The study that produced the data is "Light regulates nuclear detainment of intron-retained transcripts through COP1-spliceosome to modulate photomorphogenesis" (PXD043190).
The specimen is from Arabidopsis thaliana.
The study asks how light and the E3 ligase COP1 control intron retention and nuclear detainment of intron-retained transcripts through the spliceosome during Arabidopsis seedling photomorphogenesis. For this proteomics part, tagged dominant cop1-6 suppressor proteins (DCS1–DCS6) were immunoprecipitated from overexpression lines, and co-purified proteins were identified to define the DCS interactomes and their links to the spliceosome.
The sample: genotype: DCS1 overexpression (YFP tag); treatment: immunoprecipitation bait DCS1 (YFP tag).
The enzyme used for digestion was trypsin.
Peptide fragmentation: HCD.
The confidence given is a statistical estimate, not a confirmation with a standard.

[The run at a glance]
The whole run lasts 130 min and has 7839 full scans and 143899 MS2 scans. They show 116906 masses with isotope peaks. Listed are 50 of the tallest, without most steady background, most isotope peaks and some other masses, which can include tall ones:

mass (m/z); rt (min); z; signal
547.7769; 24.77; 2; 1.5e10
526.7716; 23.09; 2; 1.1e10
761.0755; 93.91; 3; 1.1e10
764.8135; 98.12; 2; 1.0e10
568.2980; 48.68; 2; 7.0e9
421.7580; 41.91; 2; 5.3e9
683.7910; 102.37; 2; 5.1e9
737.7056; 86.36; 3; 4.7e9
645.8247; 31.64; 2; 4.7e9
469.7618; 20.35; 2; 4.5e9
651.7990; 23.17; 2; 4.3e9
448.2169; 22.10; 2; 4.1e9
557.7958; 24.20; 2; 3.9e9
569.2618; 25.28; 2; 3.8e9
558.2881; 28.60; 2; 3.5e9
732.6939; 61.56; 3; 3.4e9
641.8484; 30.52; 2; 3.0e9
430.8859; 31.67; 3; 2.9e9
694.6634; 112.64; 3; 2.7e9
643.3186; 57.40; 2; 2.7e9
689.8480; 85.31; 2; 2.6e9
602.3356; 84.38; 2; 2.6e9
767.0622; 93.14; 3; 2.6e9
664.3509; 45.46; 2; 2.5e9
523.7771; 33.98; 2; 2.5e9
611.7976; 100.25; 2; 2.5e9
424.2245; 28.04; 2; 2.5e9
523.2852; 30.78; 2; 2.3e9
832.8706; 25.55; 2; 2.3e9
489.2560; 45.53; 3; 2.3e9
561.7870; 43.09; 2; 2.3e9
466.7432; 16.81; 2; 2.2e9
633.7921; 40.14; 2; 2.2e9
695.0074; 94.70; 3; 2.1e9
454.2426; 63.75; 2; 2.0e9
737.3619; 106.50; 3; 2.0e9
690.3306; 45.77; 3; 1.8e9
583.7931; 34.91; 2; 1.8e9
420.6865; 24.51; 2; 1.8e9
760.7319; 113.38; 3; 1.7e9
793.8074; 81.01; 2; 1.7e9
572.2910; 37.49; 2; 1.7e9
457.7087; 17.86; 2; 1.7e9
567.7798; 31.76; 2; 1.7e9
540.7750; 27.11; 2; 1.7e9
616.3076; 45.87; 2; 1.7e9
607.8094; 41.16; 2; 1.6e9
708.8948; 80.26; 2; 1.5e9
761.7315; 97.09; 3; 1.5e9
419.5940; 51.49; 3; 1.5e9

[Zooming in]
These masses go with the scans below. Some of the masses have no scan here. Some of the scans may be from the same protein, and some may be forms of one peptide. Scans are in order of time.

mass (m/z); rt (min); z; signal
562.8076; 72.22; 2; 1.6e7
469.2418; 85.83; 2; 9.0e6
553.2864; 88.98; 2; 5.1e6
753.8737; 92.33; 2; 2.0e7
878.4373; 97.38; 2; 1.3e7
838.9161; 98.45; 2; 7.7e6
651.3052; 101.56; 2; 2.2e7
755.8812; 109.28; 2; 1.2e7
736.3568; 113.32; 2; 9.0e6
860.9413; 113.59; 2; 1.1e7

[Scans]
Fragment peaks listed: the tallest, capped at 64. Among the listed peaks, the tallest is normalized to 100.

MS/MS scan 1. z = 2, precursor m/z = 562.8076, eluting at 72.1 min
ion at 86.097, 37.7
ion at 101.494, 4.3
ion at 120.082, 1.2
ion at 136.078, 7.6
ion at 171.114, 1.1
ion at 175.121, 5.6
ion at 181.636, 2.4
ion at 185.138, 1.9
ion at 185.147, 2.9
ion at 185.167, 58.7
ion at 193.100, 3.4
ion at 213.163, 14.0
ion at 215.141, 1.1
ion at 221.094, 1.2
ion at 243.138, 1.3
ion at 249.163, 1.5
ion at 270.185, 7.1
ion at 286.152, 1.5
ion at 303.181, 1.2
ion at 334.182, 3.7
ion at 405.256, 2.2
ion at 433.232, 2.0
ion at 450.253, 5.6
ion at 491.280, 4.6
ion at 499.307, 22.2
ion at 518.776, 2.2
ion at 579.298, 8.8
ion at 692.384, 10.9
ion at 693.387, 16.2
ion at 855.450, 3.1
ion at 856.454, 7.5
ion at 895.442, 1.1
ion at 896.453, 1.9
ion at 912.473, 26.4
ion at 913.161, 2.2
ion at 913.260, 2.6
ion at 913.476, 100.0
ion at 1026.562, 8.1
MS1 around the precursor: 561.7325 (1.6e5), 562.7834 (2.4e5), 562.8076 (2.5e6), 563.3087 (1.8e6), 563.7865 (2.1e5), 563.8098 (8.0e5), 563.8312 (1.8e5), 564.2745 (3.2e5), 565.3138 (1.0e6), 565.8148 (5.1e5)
Fragment annotation: {"y1+ +R": 175.121, "y2+ +Q": 303.181, "y3+ +F": 450.253, "y4+ +E": 579.298, "y5+ +I": 692.384, "y6+ +Y": 855.450, "y7+ +G": 912.473, "b2+ +VI": 213.163, "b3+ +G": 270.185, "y2-NH3+": 286.152, "y7-NH3+": 895.442, "a2+": 185.167, "IG internal": 171.114, "GY-CO internal": 193.100, "IE-CO internal": 215.141, "GY internal": 221.094, "IE internal": 243.138, "IGY internal": 334.182, "L/I immonium": 86.097, "F immonium": 120.082, "Y immonium": 136.078}
Proposed peptide: VIGYIEFQR - 0.99
From: Chlorophyll a-b binding protein CP29.2, chloroplastic (LHCB4.2, Q9XF88) (or a close relative)

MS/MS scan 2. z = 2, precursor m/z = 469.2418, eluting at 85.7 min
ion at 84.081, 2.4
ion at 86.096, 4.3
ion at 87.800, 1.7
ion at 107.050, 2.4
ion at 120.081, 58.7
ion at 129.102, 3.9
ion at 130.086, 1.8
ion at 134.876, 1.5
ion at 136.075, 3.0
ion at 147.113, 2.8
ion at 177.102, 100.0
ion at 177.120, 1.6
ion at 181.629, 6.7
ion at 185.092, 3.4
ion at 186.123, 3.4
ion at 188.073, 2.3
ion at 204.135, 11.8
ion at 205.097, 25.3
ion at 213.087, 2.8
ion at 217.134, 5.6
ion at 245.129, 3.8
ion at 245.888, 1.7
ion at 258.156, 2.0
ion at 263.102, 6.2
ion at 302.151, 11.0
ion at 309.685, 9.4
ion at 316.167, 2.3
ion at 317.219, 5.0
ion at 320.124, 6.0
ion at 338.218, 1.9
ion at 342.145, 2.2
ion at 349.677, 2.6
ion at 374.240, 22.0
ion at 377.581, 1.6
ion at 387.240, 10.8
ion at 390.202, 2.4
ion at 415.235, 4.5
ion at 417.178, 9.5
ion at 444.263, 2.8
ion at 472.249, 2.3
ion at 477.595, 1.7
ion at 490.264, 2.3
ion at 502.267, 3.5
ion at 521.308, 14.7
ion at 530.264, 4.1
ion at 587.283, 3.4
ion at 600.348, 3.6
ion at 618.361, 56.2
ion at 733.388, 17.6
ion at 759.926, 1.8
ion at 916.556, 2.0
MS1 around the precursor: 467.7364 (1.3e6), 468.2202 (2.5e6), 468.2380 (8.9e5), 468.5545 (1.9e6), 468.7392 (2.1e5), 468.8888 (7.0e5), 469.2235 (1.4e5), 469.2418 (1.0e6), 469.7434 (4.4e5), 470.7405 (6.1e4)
Fragment annotation: {"y1+ +K": 147.113, "y2+ +G": 204.135, "y3+ +L": 317.219, "y4+ +G": 374.240, "y5+ +F": 521.308, "y6+ +P": 618.361, "y6++": 309.685, "y7+ +D": 733.388, "b2+ +GF": 205.097, "b3+ +D": 320.124, "b4+ +P": 417.178, "y1-H2O+": 129.102, "y1-NH3+": 130.086, "y2-H2O+": 186.123, "a2+": 177.102, "DP-CO internal": 185.092, "DP internal": 213.087, "PF-CO internal": 217.134, "PF internal": 245.129, "FD internal": 263.102, "PFG internal": 302.151, "PFGL internal": 415.235, "K-NH3 immonium": 84.081, "L/I immonium": 86.096, "F immonium": 120.081}
Proposed peptide: GFDPFGLGK - 0.99
From: Chlorophyll a-b binding protein CP29.2, chloroplastic (LHCB4.2, Q9XF88) (or a close relative)

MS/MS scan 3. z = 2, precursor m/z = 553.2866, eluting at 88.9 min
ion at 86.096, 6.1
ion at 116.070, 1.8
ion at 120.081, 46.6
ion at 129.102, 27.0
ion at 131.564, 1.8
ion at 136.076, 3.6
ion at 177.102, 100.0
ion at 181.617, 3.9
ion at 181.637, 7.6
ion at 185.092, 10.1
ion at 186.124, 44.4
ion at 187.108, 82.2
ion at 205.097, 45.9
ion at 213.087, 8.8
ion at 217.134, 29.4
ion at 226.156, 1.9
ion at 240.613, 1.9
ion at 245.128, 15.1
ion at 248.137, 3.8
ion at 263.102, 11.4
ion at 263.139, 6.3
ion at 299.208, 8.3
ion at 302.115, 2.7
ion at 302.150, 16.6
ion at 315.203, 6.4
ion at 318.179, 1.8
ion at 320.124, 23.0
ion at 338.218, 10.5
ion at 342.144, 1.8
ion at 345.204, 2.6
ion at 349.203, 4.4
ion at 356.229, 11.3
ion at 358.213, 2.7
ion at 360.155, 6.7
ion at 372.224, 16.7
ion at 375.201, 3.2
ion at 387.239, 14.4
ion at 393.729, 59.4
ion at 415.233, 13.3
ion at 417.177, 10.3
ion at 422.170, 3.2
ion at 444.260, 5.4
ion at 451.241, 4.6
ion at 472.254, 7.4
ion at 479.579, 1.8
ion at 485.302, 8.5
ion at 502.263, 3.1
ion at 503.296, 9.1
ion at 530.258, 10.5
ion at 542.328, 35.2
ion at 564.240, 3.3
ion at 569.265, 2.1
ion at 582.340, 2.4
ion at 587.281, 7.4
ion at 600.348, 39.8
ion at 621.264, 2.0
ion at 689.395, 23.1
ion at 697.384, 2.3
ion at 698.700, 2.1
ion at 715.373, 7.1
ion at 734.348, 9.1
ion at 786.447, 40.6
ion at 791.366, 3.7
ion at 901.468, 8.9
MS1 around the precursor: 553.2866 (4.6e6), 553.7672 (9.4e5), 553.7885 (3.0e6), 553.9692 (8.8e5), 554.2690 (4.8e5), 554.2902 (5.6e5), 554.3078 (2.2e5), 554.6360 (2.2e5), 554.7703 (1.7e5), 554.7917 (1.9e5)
Compared with scan 2, this peptide measures about 168.09 Da heavier. The peaks in common include scan 2's b2+, b3+ and b4+. Moved by the same mass: that scan's y1+ to 315.203 (y3+ here), y2+ to 372.224 (y4+ here), y3+ to 485.302 (y5+ here), y4+ to 542.328 (y6+ here), y5+ to 689.395 (y7+ here).
Fragment annotation: {"y2+ +PA": 187.108, "y3+ +K": 315.203, "y4+ +G": 372.224, "y5+ +L": 485.302, "y6+ +G": 542.328, "y7+ +F": 689.395, "y7++": 345.204, "y8+ +P": 786.447, "y8++": 393.729, "y9+ +D": 901.468, "y9++": 451.241, "b2+ +GF": 205.097, "b3+ +D": 320.124, "b4+ +P": 417.177, "b5+ +F": 564.240, "b6+ +G": 621.264, "b7+ +L": 734.348, "b8+ +G": 791.366, "b3-H2O+": 302.115, "a2+": 177.102, "DP-CO internal": 185.092, "GK internal": 186.124, "DP internal": 213.087, "PF-CO internal": 217.134, "KP internal": 226.156, "PF internal": 245.128, "FD internal": 263.102, "LGK internal": 299.208, "PFG internal": 302.150, "FGL internal": 318.179, "GLGK internal": 356.229, "FDP internal": 360.155, "FGLG internal": 375.201, "PFGL internal": 415.233, "PFGLG internal": 472.254, "PFGLGK internal": 600.348, "L/I immonium": 86.096, "F immonium": 120.081}
Proposed peptide: GFDPFGLGKPA - 0.99
From: Chlorophyll a-b binding protein CP29.2, chloroplastic (LHCB4.2, Q9XF88) (or a close relative)

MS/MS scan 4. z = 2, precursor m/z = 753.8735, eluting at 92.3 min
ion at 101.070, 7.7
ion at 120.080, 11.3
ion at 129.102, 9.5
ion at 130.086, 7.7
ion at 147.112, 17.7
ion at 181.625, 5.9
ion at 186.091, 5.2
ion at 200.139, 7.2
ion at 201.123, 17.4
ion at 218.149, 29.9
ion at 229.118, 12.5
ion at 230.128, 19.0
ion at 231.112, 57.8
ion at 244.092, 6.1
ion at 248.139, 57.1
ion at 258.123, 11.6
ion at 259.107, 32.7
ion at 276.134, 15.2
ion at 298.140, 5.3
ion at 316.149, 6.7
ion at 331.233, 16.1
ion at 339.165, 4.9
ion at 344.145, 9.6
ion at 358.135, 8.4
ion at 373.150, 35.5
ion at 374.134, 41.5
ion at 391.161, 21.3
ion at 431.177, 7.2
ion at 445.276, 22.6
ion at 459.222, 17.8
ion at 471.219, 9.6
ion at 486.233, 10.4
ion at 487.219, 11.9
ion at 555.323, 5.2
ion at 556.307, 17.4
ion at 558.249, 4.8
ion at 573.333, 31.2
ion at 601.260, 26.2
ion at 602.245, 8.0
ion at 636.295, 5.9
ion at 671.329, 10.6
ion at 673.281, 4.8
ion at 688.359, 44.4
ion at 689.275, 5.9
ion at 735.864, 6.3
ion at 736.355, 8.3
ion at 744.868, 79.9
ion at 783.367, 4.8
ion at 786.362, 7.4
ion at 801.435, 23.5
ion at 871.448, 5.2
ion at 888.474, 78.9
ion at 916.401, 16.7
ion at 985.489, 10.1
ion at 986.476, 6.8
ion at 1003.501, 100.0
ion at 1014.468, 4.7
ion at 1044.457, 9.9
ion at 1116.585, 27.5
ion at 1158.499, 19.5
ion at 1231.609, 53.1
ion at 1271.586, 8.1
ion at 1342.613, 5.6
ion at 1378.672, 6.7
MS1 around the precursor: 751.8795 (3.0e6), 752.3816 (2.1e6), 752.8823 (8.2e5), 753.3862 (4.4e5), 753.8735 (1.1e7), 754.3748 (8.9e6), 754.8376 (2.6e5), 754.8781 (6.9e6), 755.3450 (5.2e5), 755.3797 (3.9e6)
Fragment annotation: {"y1+ +K": 147.112, "y2+ +A": 218.149, "y3+ +L": 331.233, "y4+ +N": 445.276, "y5+ +Q": 573.333, "y6+ +D": 688.359, "y7+ +L": 801.435, "y8+ +S": 888.474, "y9+ +D": 1003.501, "y10+ +L": 1116.585, "y11+ +D": 1231.609, "y12+ +F": 1378.672, "b2+ +QF": 276.134, "b3+ +D": 391.161, "y1-H2O+": 129.102, "y1-NH3+": 130.086, "y2-H2O+": 200.139, "y2-NH3+": 201.123, "y5-NH3+": 556.307, "y6-NH3+": 671.329, "y8-NH3+": 871.448, "y9-H2O+": 985.489, "y9-NH3+": 986.476, "b2-H2O+": 258.123, "b2-NH3+": 259.107, "b3-H2O+": 373.150, "b3-NH3+": 374.134, "b4-H2O+": 486.233, "b4-NH3+": 487.219, "b5-H2O+": 601.260, "b5-NH3+": 602.245, "b6-NH3+": 689.275, "b8-H2O+": 916.401, "b9-H2O+": 1044.457, "b10-H2O+": 1158.499, "b11-H2O+": 1271.586, "b12-H2O+": 1342.613, "a1+": 101.070, "a2+": 248.139, "precursor-H2O++": 744.868, "DL internal": 229.118, "DQ internal": 244.092, "LDS-H2O internal": 298.140, "LDS internal": 316.149, "DLD internal": 344.145, "DQN internal": 358.135, "DLDS internal": 431.177, "LDQN internal": 471.219, "F immonium": 120.080}
Proposed peptide: QFDLDSLDQNLAK - 0.50 or QFDIDSLDQNLAK - 0.50
From: Chlorophyll a-b binding protein CP29.2, chloroplastic (LHCB4.2, Q9XF88) (or a close relative)

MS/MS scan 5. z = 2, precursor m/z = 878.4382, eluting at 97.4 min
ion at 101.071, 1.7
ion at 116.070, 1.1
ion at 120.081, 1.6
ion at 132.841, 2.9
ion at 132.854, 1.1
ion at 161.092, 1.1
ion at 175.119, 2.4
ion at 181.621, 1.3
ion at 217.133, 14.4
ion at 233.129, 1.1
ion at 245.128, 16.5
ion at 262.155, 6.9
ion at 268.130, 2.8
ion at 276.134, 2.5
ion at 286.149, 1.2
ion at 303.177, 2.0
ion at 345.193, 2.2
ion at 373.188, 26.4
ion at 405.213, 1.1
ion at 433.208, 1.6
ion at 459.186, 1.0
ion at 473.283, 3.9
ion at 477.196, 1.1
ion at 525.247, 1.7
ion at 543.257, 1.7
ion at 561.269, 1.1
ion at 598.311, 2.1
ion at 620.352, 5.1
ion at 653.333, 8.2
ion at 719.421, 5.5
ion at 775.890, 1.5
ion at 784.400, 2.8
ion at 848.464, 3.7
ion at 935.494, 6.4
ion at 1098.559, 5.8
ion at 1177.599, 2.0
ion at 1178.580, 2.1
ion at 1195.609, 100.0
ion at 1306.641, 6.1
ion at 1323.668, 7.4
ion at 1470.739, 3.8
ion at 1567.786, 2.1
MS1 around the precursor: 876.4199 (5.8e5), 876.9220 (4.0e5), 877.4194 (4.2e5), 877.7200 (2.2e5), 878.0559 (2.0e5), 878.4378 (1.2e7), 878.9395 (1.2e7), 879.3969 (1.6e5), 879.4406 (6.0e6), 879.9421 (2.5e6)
Fragment annotation: {"y1+ +R": 175.119, "y2+ +Q": 303.177, "y4+ +GL": 473.283, "y5+ +F": 620.352, "y6+ +V": 719.421, "y7+ +E": 848.464, "y8+ +S": 935.494, "y9+ +Y": 1098.559, "y10+ +P": 1195.609, "y10++": 598.311, "y11+ +Q": 1323.668, "y12+ +F": 1470.739, "y13+ +P": 1567.786, "y13++": 784.400, "b4+": 433.208, "b5+ +Q": 561.269, "y2-NH3+": 286.149, "y10-H2O+": 1177.599, "y10-NH3+": 1178.580, "y11-NH3+": 1306.641, "y11-H2O++": 653.333, "y13-NH3++": 775.890, "b3-H2O+": 268.130, "b5-H2O+": 543.257, "a2+": 161.092, "a4+": 405.213, "PF-CO internal": 217.133, "PF internal": 245.128, "FQ internal": 276.134, "PFQ internal": 373.188, "PYSE internal": 477.196, "Q immonium": 101.071, "F immonium": 120.081}
Proposed peptide: STPFQPYSEVFGLQR - 0.65 or STPFQPYSEVFGIQR - 0.30
From: Chlorophyll a-b binding protein CP29.2, chloroplastic (LHCB4.2, Q9XF88) (or a close relative)

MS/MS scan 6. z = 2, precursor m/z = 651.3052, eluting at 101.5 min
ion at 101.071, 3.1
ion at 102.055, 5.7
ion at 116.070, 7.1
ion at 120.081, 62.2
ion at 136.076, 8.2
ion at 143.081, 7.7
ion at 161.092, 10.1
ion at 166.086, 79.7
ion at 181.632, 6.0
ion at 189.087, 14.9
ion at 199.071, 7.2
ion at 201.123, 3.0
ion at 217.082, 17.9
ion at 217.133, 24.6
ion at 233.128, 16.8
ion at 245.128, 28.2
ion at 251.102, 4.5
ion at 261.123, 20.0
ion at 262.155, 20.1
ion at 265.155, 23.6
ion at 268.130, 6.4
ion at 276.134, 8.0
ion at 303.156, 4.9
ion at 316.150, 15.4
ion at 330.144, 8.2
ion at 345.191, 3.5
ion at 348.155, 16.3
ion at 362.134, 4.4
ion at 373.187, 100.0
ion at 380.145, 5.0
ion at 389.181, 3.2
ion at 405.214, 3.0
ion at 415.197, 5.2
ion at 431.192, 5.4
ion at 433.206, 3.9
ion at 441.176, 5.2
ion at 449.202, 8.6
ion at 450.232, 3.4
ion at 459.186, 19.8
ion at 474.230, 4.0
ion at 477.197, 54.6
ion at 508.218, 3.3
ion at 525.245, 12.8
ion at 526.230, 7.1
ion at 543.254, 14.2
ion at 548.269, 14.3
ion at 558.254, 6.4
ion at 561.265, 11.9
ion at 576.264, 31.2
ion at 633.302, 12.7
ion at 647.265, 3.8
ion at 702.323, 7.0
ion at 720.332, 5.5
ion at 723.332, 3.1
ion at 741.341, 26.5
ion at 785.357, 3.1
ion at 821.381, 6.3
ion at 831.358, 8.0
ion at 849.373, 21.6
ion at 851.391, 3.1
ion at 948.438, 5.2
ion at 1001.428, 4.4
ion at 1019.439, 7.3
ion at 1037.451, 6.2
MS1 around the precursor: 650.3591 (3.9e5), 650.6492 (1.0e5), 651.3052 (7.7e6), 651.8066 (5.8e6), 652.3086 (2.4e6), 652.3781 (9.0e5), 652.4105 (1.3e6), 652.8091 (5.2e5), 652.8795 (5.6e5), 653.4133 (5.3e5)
Fragment annotation: {"y1+ +F": 166.086, "y2+ +V": 265.155, "y6+": 741.341, "b2+ +ST": 189.087, "b4+ +PF": 433.206, "b5+ +Q": 561.265, "b7+ +PY": 821.381, "b9+ +SE": 1037.451, "y6-H2O+": 723.332, "y7-H2O+": 851.391, "b3-H2O+": 268.130, "b4-H2O+": 415.197, "b5-H2O+": 543.254, "b9-H2O+": 1019.439, "a2+": 161.092, "a4+": 405.214, "SEV internal": 316.150, "PYS-H2O internal": 330.144, "PYS internal": 348.155, "YSE-H2O internal": 362.134, "PFQ internal": 373.187, "YSE internal": 380.145, "QPY internal": 389.181, "TPFQ internal": 474.230, "PYSE internal": 477.197, "PYSEV internal": 576.264, "PFQPY internal": 633.302, "PFQPYS internal": 720.332, "Q immonium": 101.071, "E immonium": 102.055, "F immonium": 120.081, "Y immonium": 136.076}
Proposed peptide: STPFQPYSEVF - 0.99
From: Chlorophyll a-b binding protein CP29.2, chloroplastic (LHCB4.2, Q9XF88) (or a close relative)

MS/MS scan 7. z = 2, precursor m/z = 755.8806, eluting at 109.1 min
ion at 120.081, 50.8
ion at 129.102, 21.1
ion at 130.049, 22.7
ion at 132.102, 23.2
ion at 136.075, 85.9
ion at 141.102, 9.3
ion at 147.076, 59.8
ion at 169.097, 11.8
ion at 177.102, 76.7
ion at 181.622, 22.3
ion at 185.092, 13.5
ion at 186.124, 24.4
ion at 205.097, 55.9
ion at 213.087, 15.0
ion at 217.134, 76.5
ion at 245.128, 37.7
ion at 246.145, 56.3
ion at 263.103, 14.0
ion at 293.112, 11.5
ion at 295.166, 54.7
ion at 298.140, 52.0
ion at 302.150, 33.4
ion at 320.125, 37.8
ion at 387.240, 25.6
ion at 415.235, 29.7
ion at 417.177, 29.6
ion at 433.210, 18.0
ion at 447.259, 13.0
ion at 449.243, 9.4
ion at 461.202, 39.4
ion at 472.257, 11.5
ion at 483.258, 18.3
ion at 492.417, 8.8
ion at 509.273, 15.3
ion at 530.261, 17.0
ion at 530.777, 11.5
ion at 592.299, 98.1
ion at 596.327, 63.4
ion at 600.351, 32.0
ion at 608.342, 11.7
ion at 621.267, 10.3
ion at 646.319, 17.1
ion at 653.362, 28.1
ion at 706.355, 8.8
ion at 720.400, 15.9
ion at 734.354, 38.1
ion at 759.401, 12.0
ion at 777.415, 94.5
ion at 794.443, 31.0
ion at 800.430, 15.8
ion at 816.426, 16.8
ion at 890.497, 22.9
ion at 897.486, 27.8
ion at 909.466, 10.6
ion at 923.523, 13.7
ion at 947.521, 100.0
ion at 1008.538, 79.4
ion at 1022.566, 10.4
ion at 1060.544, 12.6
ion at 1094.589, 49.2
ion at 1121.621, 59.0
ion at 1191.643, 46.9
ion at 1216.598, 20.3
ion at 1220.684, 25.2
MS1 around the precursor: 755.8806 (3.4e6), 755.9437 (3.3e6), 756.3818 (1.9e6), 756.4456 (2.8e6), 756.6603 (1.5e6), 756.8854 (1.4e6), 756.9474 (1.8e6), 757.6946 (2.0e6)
Compared with scan 3, the neutral mass is about 405.19 Da heavier. Shared peaks include scan 3's b2+, b3+, b4+, b6+ and b7+. Shifted by that mass: scan 3's y2+ to 592.299 (y5+ here), y3+ to 720.400 (y6+ here), y4+ to 777.415 (y7+ here), y5+ to 890.497 (y8+ here), y6+ to 947.521 (y9+ here).
Fragment annotation: {"y1+ +L": 132.102, "y2+ +Y": 295.166, "y5+ +PAE": 592.299, "y6+ +K": 720.400, "y7+ +G": 777.415, "y8+ +L": 890.497, "y9+ +G": 947.521, "y10+ +F": 1094.589, "y11+ +P": 1191.643, "y11++": 596.327, "b2+ +GF": 205.097, "b3+ +D": 320.125, "b4+ +P": 417.177, "b6+ +FG": 621.267, "b7+ +L": 734.354, "b12+": 1216.598, "y7-H2O+": 759.401, "a2+": 177.102, "a7+": 706.355, "PA-CO internal": 141.102, "PA internal": 169.097, "DP-CO internal": 185.092, "GK internal": 186.124, "DP internal": 213.087, "PF-CO internal": 217.134, "PF internal": 245.128, "FD internal": 263.103, "EY internal": 293.112, "PAE internal": 298.140, "PFG internal": 302.150, "PFGL internal": 415.235, "PAEY internal": 461.202, "PFGLG internal": 472.257, "PFGLGK internal": 600.351, "F immonium": 120.081, "Y immonium": 136.075}
Proposed peptide: GFDPFGLGKPAEYL - 0.99
From: Chlorophyll a-b binding protein CP29.2, chloroplastic (LHCB4.2, Q9XF88) (or a close relative)

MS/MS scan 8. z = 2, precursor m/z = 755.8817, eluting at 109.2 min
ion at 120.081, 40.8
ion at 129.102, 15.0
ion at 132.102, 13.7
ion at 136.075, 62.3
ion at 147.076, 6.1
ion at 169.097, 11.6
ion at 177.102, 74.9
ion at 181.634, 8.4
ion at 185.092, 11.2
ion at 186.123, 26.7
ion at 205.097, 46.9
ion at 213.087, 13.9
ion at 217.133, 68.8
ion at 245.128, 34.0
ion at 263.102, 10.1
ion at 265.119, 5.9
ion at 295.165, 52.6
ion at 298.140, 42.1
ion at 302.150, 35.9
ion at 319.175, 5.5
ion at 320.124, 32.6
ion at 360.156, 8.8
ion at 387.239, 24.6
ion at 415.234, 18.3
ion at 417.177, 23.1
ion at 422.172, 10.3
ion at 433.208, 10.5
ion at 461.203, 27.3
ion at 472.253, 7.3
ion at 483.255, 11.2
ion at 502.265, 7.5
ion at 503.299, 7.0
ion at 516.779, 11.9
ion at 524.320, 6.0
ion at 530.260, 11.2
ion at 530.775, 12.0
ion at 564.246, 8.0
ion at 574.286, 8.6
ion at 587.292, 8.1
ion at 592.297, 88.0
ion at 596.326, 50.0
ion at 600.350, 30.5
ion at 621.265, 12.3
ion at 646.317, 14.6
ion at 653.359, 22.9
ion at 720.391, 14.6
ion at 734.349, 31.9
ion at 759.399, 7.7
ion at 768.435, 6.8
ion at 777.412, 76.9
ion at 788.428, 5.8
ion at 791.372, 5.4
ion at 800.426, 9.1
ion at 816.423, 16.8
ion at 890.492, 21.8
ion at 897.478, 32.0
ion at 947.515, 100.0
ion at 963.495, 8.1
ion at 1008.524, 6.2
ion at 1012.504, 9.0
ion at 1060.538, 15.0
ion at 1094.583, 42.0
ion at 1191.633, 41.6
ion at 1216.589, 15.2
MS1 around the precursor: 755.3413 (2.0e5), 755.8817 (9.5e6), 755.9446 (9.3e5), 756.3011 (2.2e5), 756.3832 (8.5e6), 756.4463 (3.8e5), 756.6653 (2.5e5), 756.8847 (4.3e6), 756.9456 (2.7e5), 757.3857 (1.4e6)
Same precursor as scan 7 and at about the same time. The peaks in common include scan 7's y5+, y6+, y7+, y8+, y9+, y10+, y11+ and y11++.
Fragment annotation: {"y1+ +L": 132.102, "y2+ +Y": 295.165, "y5+ +PAE": 592.297, "y6+ +K": 720.391, "y7+ +G": 777.412, "y8+ +L": 890.492, "y9+ +G": 947.515, "y10+ +F": 1094.583, "y11+ +P": 1191.633, "y11++": 596.326, "b2+ +GF": 205.097, "b3+ +D": 320.124, "b4+ +P": 417.177, "b5+ +F": 564.246, "b6+ +G": 621.265, "b7+ +L": 734.349, "b8+ +G": 791.372, "b12+": 1216.589, "y5-H2O+": 574.286, "y7-H2O+": 759.399, "a2+": 177.102, "PA internal": 169.097, "DP-CO internal": 185.092, "GK internal": 186.123, "DP internal": 213.087, "PF-CO internal": 217.133, "PF internal": 245.128, "FD internal": 263.102, "PAE internal": 298.140, "PFG internal": 302.150, "FDP internal": 360.156, "PFGL internal": 415.234, "PAEY internal": 461.203, "PFGLG internal": 472.253, "PFGLGK internal": 600.350, "F immonium": 120.081, "Y immonium": 136.075}
Proposed peptide: GFDPFGLGKPAEYL - 0.99
From: Chlorophyll a-b binding protein CP29.2, chloroplastic (LHCB4.2, Q9XF88) (or a close relative)

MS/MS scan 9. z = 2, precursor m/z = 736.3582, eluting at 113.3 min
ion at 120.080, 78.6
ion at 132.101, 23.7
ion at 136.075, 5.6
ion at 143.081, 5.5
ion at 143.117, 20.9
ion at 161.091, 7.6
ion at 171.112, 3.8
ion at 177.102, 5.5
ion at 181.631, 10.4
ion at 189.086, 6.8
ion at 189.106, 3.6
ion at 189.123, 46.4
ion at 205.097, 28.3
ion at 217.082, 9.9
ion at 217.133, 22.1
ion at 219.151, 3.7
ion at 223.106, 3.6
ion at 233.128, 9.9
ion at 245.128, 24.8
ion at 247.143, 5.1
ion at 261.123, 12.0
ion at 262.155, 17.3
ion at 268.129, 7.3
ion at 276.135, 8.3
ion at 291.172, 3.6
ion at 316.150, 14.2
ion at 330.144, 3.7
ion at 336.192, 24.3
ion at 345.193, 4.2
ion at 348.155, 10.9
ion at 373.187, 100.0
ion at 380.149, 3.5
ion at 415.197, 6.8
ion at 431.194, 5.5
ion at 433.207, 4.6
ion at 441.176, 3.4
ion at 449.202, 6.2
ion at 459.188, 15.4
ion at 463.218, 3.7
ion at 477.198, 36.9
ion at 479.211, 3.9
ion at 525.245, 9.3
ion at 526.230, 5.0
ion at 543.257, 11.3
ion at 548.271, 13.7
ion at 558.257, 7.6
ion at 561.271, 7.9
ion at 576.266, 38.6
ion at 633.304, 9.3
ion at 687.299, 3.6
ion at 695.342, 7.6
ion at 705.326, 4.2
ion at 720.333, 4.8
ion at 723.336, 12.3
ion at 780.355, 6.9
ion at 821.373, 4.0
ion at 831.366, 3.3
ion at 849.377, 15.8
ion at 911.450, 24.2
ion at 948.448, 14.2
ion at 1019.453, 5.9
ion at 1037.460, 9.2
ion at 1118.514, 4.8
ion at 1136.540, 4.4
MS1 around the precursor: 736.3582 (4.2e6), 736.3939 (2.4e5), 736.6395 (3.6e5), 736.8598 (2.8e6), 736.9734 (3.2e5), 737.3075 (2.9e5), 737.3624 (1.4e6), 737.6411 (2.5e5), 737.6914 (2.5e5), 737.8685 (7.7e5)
Fragment annotation: {"y1+ +I": 132.101, "y2+ +G": 189.123, "y3+ +F": 336.192, "y8+": 911.450, "b2+ +ST": 189.086, "b4+ +PF": 433.207, "b5+ +Q": 561.271, "b7+ +PY": 821.373, "b9+ +SE": 1037.460, "y2-H2O+": 171.112, "b3-H2O+": 268.129, "b4-H2O+": 415.197, "b5-H2O+": 543.257, "b9-H2O+": 1019.453, "b10-H2O+": 1118.514, "a2+": 161.091, "SEV internal": 316.150, "PYS-H2O internal": 330.144, "PYS internal": 348.155, "PFQ internal": 373.187, "SEVF internal": 463.218, "PYSE internal": 477.198, "YSEV internal": 479.211, "PYSEV internal": 576.266, "PFQPY internal": 633.304, "PFQPYS internal": 720.333, "PYSEVF internal": 723.336, "F immonium": 120.080, "Y immonium": 136.075}
Proposed peptide: STPFQPYSEVFGI - 0.50 or STPFQPYSEVFGL - 0.50
From: Chlorophyll a-b binding protein CP29.2, chloroplastic (LHCB4.2, Q9XF88) (or a close relative)

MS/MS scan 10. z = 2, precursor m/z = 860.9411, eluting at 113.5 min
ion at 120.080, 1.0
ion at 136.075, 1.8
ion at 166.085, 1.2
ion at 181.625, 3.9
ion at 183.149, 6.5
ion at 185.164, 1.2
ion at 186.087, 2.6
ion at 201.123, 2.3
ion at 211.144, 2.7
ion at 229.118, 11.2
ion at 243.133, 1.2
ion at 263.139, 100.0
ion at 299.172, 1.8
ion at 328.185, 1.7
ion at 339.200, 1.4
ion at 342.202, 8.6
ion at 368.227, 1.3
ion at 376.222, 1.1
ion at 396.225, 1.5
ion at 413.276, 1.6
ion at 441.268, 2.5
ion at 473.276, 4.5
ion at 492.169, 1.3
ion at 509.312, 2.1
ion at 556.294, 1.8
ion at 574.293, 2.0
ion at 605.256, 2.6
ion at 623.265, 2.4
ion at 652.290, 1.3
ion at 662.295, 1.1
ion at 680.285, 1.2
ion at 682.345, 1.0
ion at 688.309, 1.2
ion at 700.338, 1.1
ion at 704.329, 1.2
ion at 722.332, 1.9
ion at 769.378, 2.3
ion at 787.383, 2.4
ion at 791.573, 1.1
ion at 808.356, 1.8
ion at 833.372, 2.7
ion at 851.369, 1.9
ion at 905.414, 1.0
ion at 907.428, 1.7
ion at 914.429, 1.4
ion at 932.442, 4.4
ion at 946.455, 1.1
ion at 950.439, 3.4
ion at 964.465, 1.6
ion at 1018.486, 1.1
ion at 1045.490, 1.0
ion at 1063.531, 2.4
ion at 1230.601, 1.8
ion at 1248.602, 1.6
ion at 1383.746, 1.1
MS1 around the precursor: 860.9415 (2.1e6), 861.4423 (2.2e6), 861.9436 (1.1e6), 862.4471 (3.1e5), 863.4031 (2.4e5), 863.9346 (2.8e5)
Fragment annotation: {"y1+ +F": 166.085, "y2+ +P": 263.139, "y3+ +L": 376.222, "y4+ +P": 473.276, "b2+ +VE": 229.118, "b3+ +L": 342.202, "b4+ +V": 441.268, "b5+ +D": 556.294, "b7+ +GS": 700.338, "b8+ +S": 787.383, "b9+ +Y": 950.439, "b10+ +L": 1063.531, "b12+ +GQ": 1248.602, "b7-H2O+": 682.345, "b8-H2O+": 769.378, "b9-H2O+": 932.442, "b12-H2O+": 1230.601, "a2+": 201.123, "a4+": 413.276, "PL-CO internal": 183.149, "GQ internal": 186.087, "PL internal": 211.144, "EL internal": 243.133, "LGQ internal": 299.172, "LVD internal": 328.185, "QPL internal": 339.200, "LGQP internal": 396.225, "F immonium": 120.080, "Y immonium": 136.075}
Proposed peptide: VELVDGSSYLGQPLPF - 0.99
From: Chlorophyll a-b binding protein CP29.2, chloroplastic (LHCB4.2, Q9XF88) (or a close relative)

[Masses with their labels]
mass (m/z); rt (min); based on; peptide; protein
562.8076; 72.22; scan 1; VIGYIEFQR; LHCB4.2 (or a close relative)
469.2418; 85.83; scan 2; GFDPFGLGK; LHCB4.2 (or a close relative)
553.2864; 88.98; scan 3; GFDPFGLGKPA; LHCB4.2 (or a close relative)
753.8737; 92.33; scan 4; QFDLDSLDQNLAK (I or L uncertain); LHCB4.2 (or a close relative)
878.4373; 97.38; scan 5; STPFQPYSEVFGLQR (I or L uncertain); LHCB4.2 (or a close relative)
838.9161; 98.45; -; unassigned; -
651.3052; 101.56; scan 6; STPFQPYSEVF; LHCB4.2 (or a close relative)
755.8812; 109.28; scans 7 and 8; GFDPFGLGKPAEYL; LHCB4.2 (or a close relative)
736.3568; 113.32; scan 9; STPFQPYSEVFGI (I or L uncertain); LHCB4.2 (or a close relative)
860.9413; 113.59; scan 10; VELVDGSSYLGQPLPF; LHCB4.2 (or a close relative)

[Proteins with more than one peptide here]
- Scans 1, 2, 3, 4, 5, 6, 7, 8, 9 and 10: 9 peptides of Chlorophyll a-b binding protein CP29.2, chloroplastic (LHCB4.2, Q9XF88). These scans cover residues 74-100, 118-132, 168-183 and 195-203 of its 287 residues. Each could also come from a close relative.